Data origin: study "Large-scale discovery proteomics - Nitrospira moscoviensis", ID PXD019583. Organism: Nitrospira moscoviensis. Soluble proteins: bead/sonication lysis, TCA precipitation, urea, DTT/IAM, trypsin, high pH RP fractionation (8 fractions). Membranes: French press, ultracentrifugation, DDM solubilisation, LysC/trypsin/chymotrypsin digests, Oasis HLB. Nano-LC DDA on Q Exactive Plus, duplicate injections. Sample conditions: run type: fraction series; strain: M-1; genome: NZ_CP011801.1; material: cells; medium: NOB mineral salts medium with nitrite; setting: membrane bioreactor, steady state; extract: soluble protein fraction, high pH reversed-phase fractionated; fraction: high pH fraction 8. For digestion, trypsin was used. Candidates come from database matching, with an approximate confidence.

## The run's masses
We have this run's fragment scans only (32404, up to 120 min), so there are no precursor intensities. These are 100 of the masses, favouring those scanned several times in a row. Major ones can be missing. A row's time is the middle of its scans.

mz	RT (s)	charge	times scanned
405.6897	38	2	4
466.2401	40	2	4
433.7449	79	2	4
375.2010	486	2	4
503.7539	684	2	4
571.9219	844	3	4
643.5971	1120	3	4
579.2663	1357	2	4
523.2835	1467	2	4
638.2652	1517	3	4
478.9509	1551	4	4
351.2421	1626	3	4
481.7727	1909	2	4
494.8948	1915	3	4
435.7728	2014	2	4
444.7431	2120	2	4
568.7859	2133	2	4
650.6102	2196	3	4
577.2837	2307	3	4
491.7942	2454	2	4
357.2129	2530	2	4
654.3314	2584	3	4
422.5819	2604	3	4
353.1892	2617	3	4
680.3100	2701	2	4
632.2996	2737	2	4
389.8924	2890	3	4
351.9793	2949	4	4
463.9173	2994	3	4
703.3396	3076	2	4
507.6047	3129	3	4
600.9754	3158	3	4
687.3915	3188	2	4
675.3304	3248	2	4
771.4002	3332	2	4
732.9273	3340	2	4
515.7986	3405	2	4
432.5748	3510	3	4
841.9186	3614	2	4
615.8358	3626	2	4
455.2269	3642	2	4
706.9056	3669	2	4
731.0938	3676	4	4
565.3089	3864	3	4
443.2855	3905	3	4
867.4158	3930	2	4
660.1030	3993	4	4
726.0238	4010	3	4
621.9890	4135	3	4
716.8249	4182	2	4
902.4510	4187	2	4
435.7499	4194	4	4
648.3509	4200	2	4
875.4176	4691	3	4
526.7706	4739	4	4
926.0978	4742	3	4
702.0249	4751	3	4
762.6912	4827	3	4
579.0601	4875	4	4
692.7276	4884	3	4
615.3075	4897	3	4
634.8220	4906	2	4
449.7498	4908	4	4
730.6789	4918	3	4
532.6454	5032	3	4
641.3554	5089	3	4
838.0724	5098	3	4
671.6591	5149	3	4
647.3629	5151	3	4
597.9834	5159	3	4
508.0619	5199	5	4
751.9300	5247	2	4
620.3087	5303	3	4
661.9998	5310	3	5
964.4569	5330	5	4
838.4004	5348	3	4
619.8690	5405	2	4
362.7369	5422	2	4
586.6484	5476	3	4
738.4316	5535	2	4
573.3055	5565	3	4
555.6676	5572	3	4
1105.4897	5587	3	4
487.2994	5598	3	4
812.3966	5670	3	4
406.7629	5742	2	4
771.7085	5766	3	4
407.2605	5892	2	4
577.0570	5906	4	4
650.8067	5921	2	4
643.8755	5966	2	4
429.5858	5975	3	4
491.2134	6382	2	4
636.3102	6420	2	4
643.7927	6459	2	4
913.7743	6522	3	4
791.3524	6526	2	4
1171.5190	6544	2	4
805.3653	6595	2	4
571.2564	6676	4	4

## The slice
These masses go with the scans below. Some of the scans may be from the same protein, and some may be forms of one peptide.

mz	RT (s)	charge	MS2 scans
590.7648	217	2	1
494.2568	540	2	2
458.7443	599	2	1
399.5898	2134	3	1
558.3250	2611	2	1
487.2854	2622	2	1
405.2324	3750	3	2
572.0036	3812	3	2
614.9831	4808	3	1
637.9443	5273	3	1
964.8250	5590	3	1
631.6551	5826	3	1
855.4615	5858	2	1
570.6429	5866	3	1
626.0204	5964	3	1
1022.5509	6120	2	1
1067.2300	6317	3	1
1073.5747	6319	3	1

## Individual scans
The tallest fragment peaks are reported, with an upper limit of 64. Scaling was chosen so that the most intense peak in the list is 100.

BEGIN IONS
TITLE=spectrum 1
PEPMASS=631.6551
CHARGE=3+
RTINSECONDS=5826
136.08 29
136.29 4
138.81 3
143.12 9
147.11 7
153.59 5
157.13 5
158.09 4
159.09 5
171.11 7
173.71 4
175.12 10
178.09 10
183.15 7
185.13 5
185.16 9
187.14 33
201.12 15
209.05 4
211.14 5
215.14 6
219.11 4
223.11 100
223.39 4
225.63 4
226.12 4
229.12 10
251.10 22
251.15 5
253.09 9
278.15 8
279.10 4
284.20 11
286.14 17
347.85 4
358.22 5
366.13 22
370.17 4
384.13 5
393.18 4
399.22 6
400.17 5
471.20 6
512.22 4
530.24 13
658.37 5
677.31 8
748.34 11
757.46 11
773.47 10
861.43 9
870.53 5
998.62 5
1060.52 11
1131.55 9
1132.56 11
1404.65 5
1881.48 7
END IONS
Putative IDs:
* SYDIGLIAAQLAFHDMK, probability 0.99
Source protein: Putative Extracellular ligand-binding receptor (NITMOv2_3703, A0A0K2GGK7)
Peak assignments:
mz,ion
223.11,a2
136.08,Y immonium
366.13,b3
251.10,b2
286.14,internal-DIG
201.12,internal-DI-CO
530.24,y4
1132.56,y10 13C
1060.52,y9
284.20,internal-IGL
748.34,y6
229.12,internal-DI
861.43,y7
143.12,internal-IG-CO
1131.55,y10
253.09,internal-HD
278.15,y2
677.31,y5
171.11,internal-IG
147.11,y1
399.22,internal-DIGL
471.20,internal-AFHD
384.13,internal-HDM
157.13,internal-IA-CO
185.13,internal-IA
393.18,y3
279.10,internal-YD
219.11,internal-AF
512.22,y4-H2O

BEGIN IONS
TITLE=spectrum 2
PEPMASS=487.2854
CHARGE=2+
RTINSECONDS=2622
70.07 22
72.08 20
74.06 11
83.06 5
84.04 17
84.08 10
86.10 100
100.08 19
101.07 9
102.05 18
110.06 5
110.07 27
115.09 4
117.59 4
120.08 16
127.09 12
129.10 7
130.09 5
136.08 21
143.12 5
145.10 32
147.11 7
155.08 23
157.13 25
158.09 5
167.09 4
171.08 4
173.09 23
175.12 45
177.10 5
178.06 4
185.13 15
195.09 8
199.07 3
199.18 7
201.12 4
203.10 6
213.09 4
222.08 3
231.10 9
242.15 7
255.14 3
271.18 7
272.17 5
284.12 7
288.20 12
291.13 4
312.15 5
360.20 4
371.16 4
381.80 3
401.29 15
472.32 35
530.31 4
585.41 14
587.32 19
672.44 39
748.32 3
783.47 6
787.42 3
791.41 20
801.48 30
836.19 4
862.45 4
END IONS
Putative IDs:
* ATESLALLR, probability 0.99
Source protein: Putative Extracellular ligand-binding receptor (NITMOv2_3703, A0A0K2GGK7)
Peak assignments:
mz,ion
86.10,L/I immonium
175.12,y1
672.44,y6
472.32,y4
145.10,a2
801.48,y7
157.13,internal-LA-CO
173.09,b2
155.08,b2-H2O
102.05,E immonium
84.04,E-H2O immonium
185.13,internal-LA
401.29,y3
585.41,y5
288.20,y2
74.06,T immonium
231.10,internal-TE
284.12,b3-H2O
271.18,y2-NH3
203.10,internal-TE-CO
783.47,y7-H2O
158.09,y1-NH3
213.09,internal-TE-H2O
371.16,b4-H2O
201.12,internal-SL

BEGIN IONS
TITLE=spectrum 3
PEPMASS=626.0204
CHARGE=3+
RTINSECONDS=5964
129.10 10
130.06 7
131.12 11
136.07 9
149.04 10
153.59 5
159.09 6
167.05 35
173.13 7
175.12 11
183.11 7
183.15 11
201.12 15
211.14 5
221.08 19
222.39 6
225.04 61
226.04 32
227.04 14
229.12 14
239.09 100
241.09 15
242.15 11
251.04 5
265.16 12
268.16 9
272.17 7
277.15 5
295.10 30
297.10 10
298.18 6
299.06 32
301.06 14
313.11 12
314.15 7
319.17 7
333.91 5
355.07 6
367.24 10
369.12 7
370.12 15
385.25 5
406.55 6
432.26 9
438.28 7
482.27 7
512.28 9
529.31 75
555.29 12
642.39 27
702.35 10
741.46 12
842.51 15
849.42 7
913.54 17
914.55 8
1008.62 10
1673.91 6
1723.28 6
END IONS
Putative IDs:
* LQANQFFIATVLPLSGR selected as M+1, probability 0.99
Source protein: Putative Extracellular ligand-binding receptor (NITMOv2_3703, A0A0K2GGK7)
Peak assignments:
mz,ion
529.31,y5
642.39,y6
913.54,y9
842.51,y8
265.16,y5 2+
555.29,b5
741.46,y7
242.15,b2
175.12,y1
702.35,b6
1008.62,y10-H2O
432.26,y4
512.28,y5-NH3
849.42,b7
319.17,y3
314.15,internal-QAN
298.18,internal-PLS

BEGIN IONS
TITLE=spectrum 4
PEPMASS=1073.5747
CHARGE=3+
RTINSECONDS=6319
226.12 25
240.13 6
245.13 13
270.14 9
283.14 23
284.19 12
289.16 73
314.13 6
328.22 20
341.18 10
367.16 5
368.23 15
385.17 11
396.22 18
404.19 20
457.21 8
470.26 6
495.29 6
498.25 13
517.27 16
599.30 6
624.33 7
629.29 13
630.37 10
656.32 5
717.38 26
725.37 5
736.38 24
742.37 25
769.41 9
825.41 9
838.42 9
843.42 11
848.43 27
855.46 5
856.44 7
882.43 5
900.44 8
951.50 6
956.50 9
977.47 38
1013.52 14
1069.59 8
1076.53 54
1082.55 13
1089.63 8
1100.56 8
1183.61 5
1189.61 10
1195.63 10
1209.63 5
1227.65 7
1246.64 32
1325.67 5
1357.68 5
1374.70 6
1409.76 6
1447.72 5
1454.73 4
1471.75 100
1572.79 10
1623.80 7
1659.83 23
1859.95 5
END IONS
Putative IDs:
* TLLP(+15.99)FPDTAITGLSISTPQGIVEMSLLDGGR selected as M+3, probability 0.45
* TLLPFP(+15.99)DTAITGLSISTPQGIVEMSLLDGGR selected as M+3, probability 0.45
The fragments leave the site open.
Source protein: DUF4340 domain-containing protein (NITMOv2_1172, A0A0K2G9H5)
Peak assignments, taking the likeliest candidate:
mz,ion
1471.75,y14
289.16,y3
1076.53,y10
977.47,y9
1246.64,y12
848.43,y8
717.38,y7
226.12,internal-PQ
736.38,y14 2+
1659.83,y16
283.14,internal-PQG
404.19,y4
328.22,b3
396.22,internal-PQGI
517.27,y5
498.25,internal-PDTAI
245.13,internal-FP
385.17,internal-PDTA
1189.61,y11
1572.79,y15
624.33,internal-PQGIVE
495.29,internal-PQGIV
599.30,internal-PDTAIT
314.13,internal-PDT
1374.70,y13
1859.95,y18
1454.73,y14-NH3

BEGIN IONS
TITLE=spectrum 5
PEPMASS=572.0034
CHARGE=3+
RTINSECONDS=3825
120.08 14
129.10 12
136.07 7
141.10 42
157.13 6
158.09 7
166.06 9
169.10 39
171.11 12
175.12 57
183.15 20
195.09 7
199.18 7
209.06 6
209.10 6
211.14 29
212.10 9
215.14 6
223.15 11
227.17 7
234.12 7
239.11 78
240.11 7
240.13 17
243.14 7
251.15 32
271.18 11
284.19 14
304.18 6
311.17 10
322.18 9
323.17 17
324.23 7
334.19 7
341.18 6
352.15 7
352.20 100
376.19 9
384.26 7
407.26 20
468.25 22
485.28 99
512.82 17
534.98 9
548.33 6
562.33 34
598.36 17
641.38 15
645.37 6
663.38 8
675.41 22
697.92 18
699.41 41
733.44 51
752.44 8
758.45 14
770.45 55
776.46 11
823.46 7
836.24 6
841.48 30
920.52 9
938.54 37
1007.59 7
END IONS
Putative IDs:
* THIPLITPAATLPNVR, probability 0.99
Source protein: Putative Extracellular ligand-binding receptor (NITMOv2_3703, A0A0K2GGK7)
Peak assignments:
mz,ion
352.20,b3
485.28,y4
239.11,b2
175.12,y1
770.45,y7
141.10,internal-PA-CO
699.41,y6
169.10,internal-PA
938.54,y9
562.33,b5
251.15,internal-HI
841.48,y8
211.14,internal-IP
675.41,b6
468.25,y4-NH3
183.15,internal-IP-CO
598.36,y5
240.13,internal-PAA
758.45,b7-H2O
776.46,b7
223.15,internal-HI-CO
311.17,internal-PNV
212.10,internal-PN
752.44,y7-H2O
158.09,y1-NH3
199.18,internal-LI-CO
324.23,internal-IPL
334.19,b3-H2O
227.17,internal-LI
243.14,y4 2+
215.14,internal-IT
341.18,internal-TPAA

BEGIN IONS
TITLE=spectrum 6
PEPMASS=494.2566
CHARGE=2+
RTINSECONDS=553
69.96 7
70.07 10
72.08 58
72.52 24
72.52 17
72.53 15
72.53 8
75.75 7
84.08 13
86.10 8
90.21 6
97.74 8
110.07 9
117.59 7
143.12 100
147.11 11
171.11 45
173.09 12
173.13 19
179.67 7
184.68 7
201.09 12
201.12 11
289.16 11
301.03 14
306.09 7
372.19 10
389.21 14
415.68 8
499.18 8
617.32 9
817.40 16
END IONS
Putative IDs:
* AVAEEVNQK, probability 0.99
Source protein: Anthranilate phosphoribosyltransferase (trpD, A0A0K2G7C8)
Peak assignments:
mz,ion
143.12,a2
72.08,V immonium
171.11,b2
817.40,y7
389.21,y3
84.08,K-NH3 immonium
201.09,internal-AE
173.09,internal-AE-CO
147.11,y1
372.19,y3-NH3
617.32,y5

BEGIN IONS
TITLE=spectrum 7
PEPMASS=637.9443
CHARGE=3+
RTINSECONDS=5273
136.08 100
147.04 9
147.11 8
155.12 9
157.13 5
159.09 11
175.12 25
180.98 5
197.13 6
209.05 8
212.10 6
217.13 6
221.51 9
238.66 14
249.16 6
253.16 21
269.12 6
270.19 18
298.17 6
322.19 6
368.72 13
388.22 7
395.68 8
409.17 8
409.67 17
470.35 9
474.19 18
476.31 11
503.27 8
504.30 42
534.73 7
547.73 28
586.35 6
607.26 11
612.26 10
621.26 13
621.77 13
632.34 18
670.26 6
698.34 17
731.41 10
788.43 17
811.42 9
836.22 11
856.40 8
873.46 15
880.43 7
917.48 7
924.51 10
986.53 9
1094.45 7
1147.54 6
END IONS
Putative IDs: no peptide assigned

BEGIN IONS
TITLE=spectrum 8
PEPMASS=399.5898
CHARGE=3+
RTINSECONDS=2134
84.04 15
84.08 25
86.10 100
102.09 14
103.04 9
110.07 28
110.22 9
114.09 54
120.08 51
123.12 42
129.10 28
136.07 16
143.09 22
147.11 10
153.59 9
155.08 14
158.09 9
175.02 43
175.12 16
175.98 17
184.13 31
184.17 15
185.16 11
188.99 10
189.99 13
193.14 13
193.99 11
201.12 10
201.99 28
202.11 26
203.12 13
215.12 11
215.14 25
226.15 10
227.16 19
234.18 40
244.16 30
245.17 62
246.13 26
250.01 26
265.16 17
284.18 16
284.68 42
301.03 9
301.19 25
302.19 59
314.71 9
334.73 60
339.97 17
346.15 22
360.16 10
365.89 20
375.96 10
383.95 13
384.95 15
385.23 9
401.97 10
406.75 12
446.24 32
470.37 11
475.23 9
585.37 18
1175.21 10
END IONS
Putative IDs: no reliable match

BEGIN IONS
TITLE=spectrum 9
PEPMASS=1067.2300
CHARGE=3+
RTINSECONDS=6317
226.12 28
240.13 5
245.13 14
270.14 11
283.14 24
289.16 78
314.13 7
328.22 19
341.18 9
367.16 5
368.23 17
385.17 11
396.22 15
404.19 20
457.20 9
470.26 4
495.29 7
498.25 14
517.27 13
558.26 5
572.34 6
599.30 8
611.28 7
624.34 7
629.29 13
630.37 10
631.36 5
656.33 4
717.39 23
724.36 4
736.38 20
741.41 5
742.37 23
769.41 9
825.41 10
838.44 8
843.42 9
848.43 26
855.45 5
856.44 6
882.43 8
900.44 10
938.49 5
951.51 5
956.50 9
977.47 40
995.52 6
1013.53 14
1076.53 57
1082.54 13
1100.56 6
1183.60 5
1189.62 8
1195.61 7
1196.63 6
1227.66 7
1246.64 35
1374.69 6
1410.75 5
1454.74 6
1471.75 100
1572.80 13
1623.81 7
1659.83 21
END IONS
Putative IDs:
* TLLPFPDTAITGLSISTPQGIVEMSLLDGGR, probability 0.99
Source protein: DUF4340 domain-containing protein (NITMOv2_1172, A0A0K2G9H5)
Peak assignments:
mz,ion
1471.75,y14
289.16,y3
1076.53,y10
977.47,y9
1246.64,y12
226.12,internal-PQ
848.43,y8
283.14,internal-PQG
717.39,y7
1659.83,y16
736.38,y14 2+
404.19,y4
328.22,b3
396.22,internal-PQGI
498.25,internal-PDTAI
245.13,internal-PF
1572.80,y15
517.27,y5
629.29,internal-PFPDTA
385.17,internal-PDTA
457.20,internal-PFPD
956.50,b9
1189.62,y11
599.30,internal-PDTAIT
314.13,internal-PDT
1227.66,b12
495.29,internal-PQGIV
624.34,internal-PQGIVE
1454.74,y14-NH3
1374.69,y13
572.34,b5
938.49,b9-H2O
558.26,internal-PFPDT

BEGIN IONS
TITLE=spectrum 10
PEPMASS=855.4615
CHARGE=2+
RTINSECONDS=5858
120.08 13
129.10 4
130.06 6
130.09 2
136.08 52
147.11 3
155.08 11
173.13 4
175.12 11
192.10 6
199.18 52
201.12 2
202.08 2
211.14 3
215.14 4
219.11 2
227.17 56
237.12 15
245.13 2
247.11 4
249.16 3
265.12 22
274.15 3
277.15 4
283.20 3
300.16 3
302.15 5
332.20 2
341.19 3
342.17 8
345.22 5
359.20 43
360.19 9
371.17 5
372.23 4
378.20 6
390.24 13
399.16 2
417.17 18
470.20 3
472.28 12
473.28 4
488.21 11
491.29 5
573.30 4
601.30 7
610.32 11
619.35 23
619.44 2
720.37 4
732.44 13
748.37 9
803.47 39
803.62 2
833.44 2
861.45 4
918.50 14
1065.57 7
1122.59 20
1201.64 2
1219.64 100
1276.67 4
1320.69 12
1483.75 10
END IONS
Putative IDs:
* LLYTPGFDAIFIPSR, probability 0.99
Source protein: Putative Extracellular ligand-binding receptor (NITMOv2_3703, A0A0K2GGK7)
Peak assignments:
mz,ion
1219.64,y11
227.17,b2
136.08,Y immonium
199.18,a2
359.20,y3
803.47,y7
619.35,y5
265.12,internal-YT
1122.59,y10
417.17,internal-PGFD
237.12,internal-YT-CO
918.50,y8
732.44,y6
120.08,F immonium
390.24,b3
1320.69,y12
472.28,y4
175.12,y1
610.32,y11 2+
488.21,internal-PGFDA
155.08,internal-PG
1483.75,y13
360.19,internal-LYT-H2O
342.17,y3-NH3
601.30,internal-PGFDAI
1065.57,y9
378.20,internal-LYT
302.15,internal-PGF
491.29,b4
247.11,internal-YT-H2O
372.23,b3-H2O
277.15,internal-LY
249.16,internal-LY-CO
211.14,internal-IP
341.19,y3-H2O
300.16,internal-DAI
1201.64,y11-H2O
332.20,internal-AIF
245.13,y2-NH3

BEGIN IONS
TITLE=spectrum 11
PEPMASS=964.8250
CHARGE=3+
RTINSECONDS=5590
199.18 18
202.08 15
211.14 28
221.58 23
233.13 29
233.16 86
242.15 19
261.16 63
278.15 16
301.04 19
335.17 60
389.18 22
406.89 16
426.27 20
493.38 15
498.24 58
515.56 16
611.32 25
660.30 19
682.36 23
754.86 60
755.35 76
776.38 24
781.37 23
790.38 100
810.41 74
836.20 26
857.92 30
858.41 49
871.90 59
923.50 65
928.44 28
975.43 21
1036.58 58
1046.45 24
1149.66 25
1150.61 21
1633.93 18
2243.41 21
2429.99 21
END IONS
Putative IDs:
* FLTTAPRPEHQDDAYLLLGAALYGMK selected as M+1, probability 0.99
Source protein: Putative Extracellular ligand-binding receptor (NITMOv2_3703, A0A0K2GGK7)
Peak assignments:
mz,ion
790.38,b14 2+
233.16,a2
755.35,b13 2+ 13C
810.41,y8
923.50,y9
261.16,b2
754.86,b13 2+
335.17,y3
871.90,b15 2+
1036.58,y10
498.24,y4
928.44,b16 2+
611.32,y5
1149.66,y11
682.36,y6
781.37,b14-H2O 2+
242.15,internal-LGA
278.15,y2

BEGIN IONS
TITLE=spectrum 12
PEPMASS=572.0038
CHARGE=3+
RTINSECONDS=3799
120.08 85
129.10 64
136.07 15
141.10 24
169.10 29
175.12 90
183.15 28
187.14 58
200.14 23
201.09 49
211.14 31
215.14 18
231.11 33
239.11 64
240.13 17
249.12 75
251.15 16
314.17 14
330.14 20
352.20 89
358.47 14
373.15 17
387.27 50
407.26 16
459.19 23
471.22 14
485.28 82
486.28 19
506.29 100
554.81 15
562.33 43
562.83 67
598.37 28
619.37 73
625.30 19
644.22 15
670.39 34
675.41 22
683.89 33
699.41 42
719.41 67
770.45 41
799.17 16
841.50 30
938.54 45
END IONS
The same precursor as scan 5 and at about the same time. Recurring here: that scan's b6, y1, y4, y5, y6, y7, y8 and y9.
Putative IDs:
* THIPLITPAATLPNVR, probability 0.99
Source protein: Putative Extracellular ligand-binding receptor (NITMOv2_3703, A0A0K2GGK7)
Peak assignments:
mz,ion
175.12,y1
352.20,b3
485.28,y4
239.11,b2
938.54,y9
562.33,b5
699.41,y6
770.45,y7
841.50,y8
598.37,y5
675.41,b6
240.13,internal-PAA

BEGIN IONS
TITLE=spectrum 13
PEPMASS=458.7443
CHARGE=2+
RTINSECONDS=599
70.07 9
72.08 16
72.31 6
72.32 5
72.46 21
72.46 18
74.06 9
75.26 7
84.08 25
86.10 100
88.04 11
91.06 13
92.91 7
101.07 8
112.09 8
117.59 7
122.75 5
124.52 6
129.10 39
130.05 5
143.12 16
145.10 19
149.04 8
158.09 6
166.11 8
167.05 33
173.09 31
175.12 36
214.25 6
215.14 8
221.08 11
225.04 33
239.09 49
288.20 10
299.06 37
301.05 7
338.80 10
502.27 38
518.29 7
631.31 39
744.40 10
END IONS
Putative IDs:
* TAIEGGAAAR, probability 0.90
Source protein: Anthranilate phosphoribosyltransferase (trpD, A0A0K2G7C8)
Peak assignments:
mz,ion
86.10,L/I immonium
631.31,y7
502.27,y6
175.12,y1
173.09,b2
145.10,a2
744.40,y8
74.06,a1
112.09,R-NH3 immonium
158.09,y1-NH3

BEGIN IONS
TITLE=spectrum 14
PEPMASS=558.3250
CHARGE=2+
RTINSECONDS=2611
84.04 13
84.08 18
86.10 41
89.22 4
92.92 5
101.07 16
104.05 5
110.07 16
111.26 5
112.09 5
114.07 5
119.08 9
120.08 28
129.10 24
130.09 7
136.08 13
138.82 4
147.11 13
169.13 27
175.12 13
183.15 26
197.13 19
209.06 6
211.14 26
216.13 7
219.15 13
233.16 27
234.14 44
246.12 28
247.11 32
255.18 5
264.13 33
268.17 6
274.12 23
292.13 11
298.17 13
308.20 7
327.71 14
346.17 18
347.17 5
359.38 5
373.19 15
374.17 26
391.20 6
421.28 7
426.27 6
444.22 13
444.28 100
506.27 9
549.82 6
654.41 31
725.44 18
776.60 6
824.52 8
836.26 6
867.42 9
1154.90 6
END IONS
Putative IDs:
* QYVAPLPISK, probability 0.99
Source protein: Anthranilate phosphoribosyltransferase (trpD, A0A0K2G7C8)
Peak assignments:
mz,ion
444.28,y4
234.14,y2
86.10,L/I immonium
264.13,a2
654.41,y6
211.14,internal-PL
183.15,internal-PL-CO
374.17,b3-NH3
129.10,y1-H2O
274.12,b2-H2O
84.08,K-NH3 immonium
725.44,y7
101.07,a1
373.19,b3-H2O
327.71,y6 2+
84.04,Q-NH3 immonium
444.22,b4-H2O
136.08,Y immonium
147.11,y1
298.17,internal-PIS
292.13,b2
824.52,y8
130.09,y1-NH3
308.20,internal-PLP
421.28,internal-PLPI
216.13,y2-H2O
549.82,parent-NH3 2+
268.17,internal-VAP
391.20,b3
426.27,y4-H2O

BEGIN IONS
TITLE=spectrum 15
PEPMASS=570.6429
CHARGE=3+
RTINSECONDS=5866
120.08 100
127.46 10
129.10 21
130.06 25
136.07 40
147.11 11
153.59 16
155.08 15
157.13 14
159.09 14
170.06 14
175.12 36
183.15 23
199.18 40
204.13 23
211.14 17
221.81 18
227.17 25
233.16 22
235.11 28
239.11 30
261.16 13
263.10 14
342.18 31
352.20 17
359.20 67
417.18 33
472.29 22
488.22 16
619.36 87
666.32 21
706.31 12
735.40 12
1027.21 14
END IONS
Same neutral mass as scan 10, in a different charge state and at about the same time. Recurring here: that scan's b2, y1, y3, y4 and y5.
Putative IDs:
* LLYTPGFDAIFIPSR, probability 0.90
Source protein: Putative Extracellular ligand-binding receptor (NITMOv2_3703, A0A0K2GGK7)
Peak assignments:
mz,ion
120.08,F immonium
619.36,y5
359.20,y3
199.18,a2
136.07,Y immonium
175.12,y1
417.18,internal-PGFD
342.18,y3-NH3
235.11,internal-FD-CO
227.17,b2
183.15,internal-IP-CO
233.16,internal-IF-CO
472.29,y4
211.14,internal-IP
155.08,internal-PG
263.10,internal-FD
261.16,internal-IF

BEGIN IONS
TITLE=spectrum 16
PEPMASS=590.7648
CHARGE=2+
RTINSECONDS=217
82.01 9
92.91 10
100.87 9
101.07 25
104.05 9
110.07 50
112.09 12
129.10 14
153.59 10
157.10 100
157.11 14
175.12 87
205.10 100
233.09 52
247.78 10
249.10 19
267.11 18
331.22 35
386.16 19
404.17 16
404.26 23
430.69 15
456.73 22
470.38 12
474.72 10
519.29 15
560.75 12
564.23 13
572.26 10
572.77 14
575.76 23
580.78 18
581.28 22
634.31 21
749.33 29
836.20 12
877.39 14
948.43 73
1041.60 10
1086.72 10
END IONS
Putative IDs:
* TMAQDDDTKR, probability 0.99
Source protein: Putative Extracellular ligand-binding receptor (NITMOv2_3703, A0A0K2GGK7)
Peak assignments:
mz,ion
205.10,a2
175.12,y1
948.43,y8
233.09,b2
749.33,y6
101.07,Q immonium
404.26,y3
634.31,y5
519.29,y4
430.69,y7-NH3 2+
157.11,y1-H2O
877.39,y7
112.09,R-NH3 immonium
474.72,y8 2+
104.05,M immonium

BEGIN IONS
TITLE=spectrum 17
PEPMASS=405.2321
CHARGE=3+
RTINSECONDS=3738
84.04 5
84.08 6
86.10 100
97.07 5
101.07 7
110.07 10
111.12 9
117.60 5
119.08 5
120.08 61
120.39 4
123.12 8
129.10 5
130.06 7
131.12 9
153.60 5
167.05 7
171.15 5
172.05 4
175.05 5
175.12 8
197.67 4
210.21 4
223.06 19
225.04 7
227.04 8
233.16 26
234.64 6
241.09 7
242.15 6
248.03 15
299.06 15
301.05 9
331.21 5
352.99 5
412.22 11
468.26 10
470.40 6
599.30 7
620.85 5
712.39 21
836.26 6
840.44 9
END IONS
Putative IDs:
* IFLQLMHVGR, probability 0.99
Source protein: N-ethylmaleimide reductase (nemA, A0A0K2G676)
Peak assignments:
mz,ion
86.10,L/I immonium
120.08,F immonium
233.16,a2
712.39,y6
412.22,y7-NH3 2+
110.07,H immonium
468.26,y4
840.44,y7
175.12,y1
101.07,Q immonium
599.30,y5
242.15,internal-LQ
234.64,y4 2+
331.21,y3
84.04,Q-NH3 immonium

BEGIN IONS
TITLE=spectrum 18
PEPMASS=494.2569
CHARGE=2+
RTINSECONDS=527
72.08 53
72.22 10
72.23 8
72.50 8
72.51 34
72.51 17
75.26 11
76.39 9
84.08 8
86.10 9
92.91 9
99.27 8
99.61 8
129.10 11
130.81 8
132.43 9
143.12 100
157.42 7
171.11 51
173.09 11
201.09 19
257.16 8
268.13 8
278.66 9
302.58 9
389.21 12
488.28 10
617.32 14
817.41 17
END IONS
Same precursor as scan 6 and at about the same time. Shared peaks include that scan's b2, y3, y5 and y7.
Putative IDs:
* AVAEEVNQK, probability 0.99
Source protein: Anthranilate phosphoribosyltransferase (trpD, A0A0K2G7C8)
Peak assignments:
mz,ion
143.12,a2
72.08,V immonium
171.11,b2
201.09,internal-AE
817.41,y7
617.32,y5
389.21,y3
129.10,y1-H2O
173.09,internal-AE-CO
488.28,y4
257.16,y2-H2O
84.08,K-NH3 immonium

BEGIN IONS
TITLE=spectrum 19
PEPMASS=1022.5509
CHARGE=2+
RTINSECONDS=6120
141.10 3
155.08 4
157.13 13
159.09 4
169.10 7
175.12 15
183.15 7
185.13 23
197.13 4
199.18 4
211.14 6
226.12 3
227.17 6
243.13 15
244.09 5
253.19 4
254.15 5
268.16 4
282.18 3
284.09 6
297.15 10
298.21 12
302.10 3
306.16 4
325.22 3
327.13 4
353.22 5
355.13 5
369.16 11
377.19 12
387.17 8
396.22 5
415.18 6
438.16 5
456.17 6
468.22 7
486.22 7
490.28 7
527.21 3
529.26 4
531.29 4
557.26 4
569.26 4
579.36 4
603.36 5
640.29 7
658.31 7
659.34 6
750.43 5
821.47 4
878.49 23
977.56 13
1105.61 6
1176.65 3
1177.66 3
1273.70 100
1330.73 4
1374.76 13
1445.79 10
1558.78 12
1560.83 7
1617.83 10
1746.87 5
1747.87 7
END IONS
Putative IDs:
* ALIEGDATPAQVGAFLIAMR, probability 0.90
Source protein: Anthranilate phosphoribosyltransferase (trpD, A0A0K2G7C8)
Peak assignments:
mz,ion
1273.70,y12
878.49,y8
185.13,b2
175.12,y1
243.13,internal-IE
1374.76,y13
157.13,a2
977.56,y9
377.19,y3
298.21,b3
1617.83,y16
1445.79,y14
297.15,internal-PAQ
169.10,internal-PA
490.28,y4
1747.87,y17 13C
227.17,internal-LI
284.09,internal-EGD-H2O
415.18,internal-IEGD
1105.61,y10
603.36,y5
244.09,internal-GDA
1746.87,y17
750.43,y6
396.22,internal-PAQV
306.16,y2
199.18,internal-LI-CO
821.47,y7
1177.66,y11 13C
1176.65,y11
302.10,internal-EGD
141.10,internal-PA-CO

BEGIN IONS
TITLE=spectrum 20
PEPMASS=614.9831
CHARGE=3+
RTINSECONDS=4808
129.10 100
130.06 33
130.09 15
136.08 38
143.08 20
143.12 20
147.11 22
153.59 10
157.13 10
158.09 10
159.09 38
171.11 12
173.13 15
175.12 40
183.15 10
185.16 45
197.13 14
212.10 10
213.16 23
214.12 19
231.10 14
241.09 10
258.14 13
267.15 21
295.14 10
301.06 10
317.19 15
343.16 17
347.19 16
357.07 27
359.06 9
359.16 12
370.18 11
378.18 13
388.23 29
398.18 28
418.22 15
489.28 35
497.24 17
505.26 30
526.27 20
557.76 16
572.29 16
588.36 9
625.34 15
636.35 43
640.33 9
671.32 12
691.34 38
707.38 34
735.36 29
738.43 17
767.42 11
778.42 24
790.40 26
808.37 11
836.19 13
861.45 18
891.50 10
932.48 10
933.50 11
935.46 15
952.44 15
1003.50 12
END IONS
Putative IDs:
* FKMESVTELAAFTAAAR, probability 0.98
Source protein: Anthranilate phosphoribosyltransferase (trpD, A0A0K2G7C8)
Peak assignments:
mz,ion
636.35,y6
175.12,y1
489.28,y5
707.38,y7
388.23,y4
790.40,b15-H2O 2+
778.42,y8
214.12,internal-AAA
952.44,b8
317.19,y3
1003.50,y10-NH3
158.09,y1-NH3
891.50,y9
Probably co-isolated: VLKPGGWVAAAVWSAAEK, 3+, precursor 614.01. Ions: y1 147.11, b2 213.16, y3 347.19, y5 505.26, y6 691.34, b7 738.43, y8 861.45, y9 932.48

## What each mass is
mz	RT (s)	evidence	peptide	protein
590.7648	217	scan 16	TMAQDDDTKR	Putative Extracellular ligand-binding receptor (A0A0K2GGK7)
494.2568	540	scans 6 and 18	AVAEEVNQK	trpD
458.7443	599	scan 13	TAIEGGAAAR	trpD
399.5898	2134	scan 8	not assigned	-
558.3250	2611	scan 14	QYVAPLPISK	trpD
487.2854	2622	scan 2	ATESLALLR	Putative Extracellular ligand-binding receptor (A0A0K2GGK7)
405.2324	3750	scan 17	IFLQLMHVGR	nemA
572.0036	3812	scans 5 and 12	THIPLITPAATLPNVR	Putative Extracellular ligand-binding receptor (A0A0K2GGK7)
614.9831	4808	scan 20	FKMESVTELAAFTAAAR	trpD
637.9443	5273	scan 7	not assigned	-
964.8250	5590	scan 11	FLTTAPRPEHQDDAYLLLGAALYGMK selected as M+1	Putative Extracellular ligand-binding receptor (A0A0K2GGK7)
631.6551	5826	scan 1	SYDIGLIAAQLAFHDMK	Putative Extracellular ligand-binding receptor (A0A0K2GGK7)
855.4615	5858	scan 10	LLYTPGFDAIFIPSR	Putative Extracellular ligand-binding receptor (A0A0K2GGK7)
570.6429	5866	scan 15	LLYTPGFDAIFIPSR	Putative Extracellular ligand-binding receptor (A0A0K2GGK7)
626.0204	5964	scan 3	LQANQFFIATVLPLSGR selected as M+1	Putative Extracellular ligand-binding receptor (A0A0K2GGK7)
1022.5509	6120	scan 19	ALIEGDATPAQVGAFLIAMR	trpD
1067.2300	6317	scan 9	TLLPFPDTAITGLSISTPQGIVEMSLLDGGR	DUF4340 domain-containing protein (A0A0K2G9H5)
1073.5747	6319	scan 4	TLLP(+15.99)FPDTAITGLSISTPQGIVEMSLLDGGR selected as M+3 (site uncertain)	DUF4340 domain-containing protein (A0A0K2G9H5)

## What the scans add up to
- Scans 1, 2, 3, 5, 10, 11, 12, 15 and 16: 7 peptides of Putative Extracellular ligand-binding receptor (NITMOv2_3703, A0A0K2GGK7). These scans cover residues 71-96, 147-156, 264-272, 275-291, 368-383 and 494-525 of its 651 residues.
- Scans 6, 13, 14, 18, 19 and 20: 5 peptides of Anthranilate phosphoribosyltransferase (trpD, A0A0K2G7C8). These scans cover residues 31-77, 142-150 and 325-334 of its 346 residues.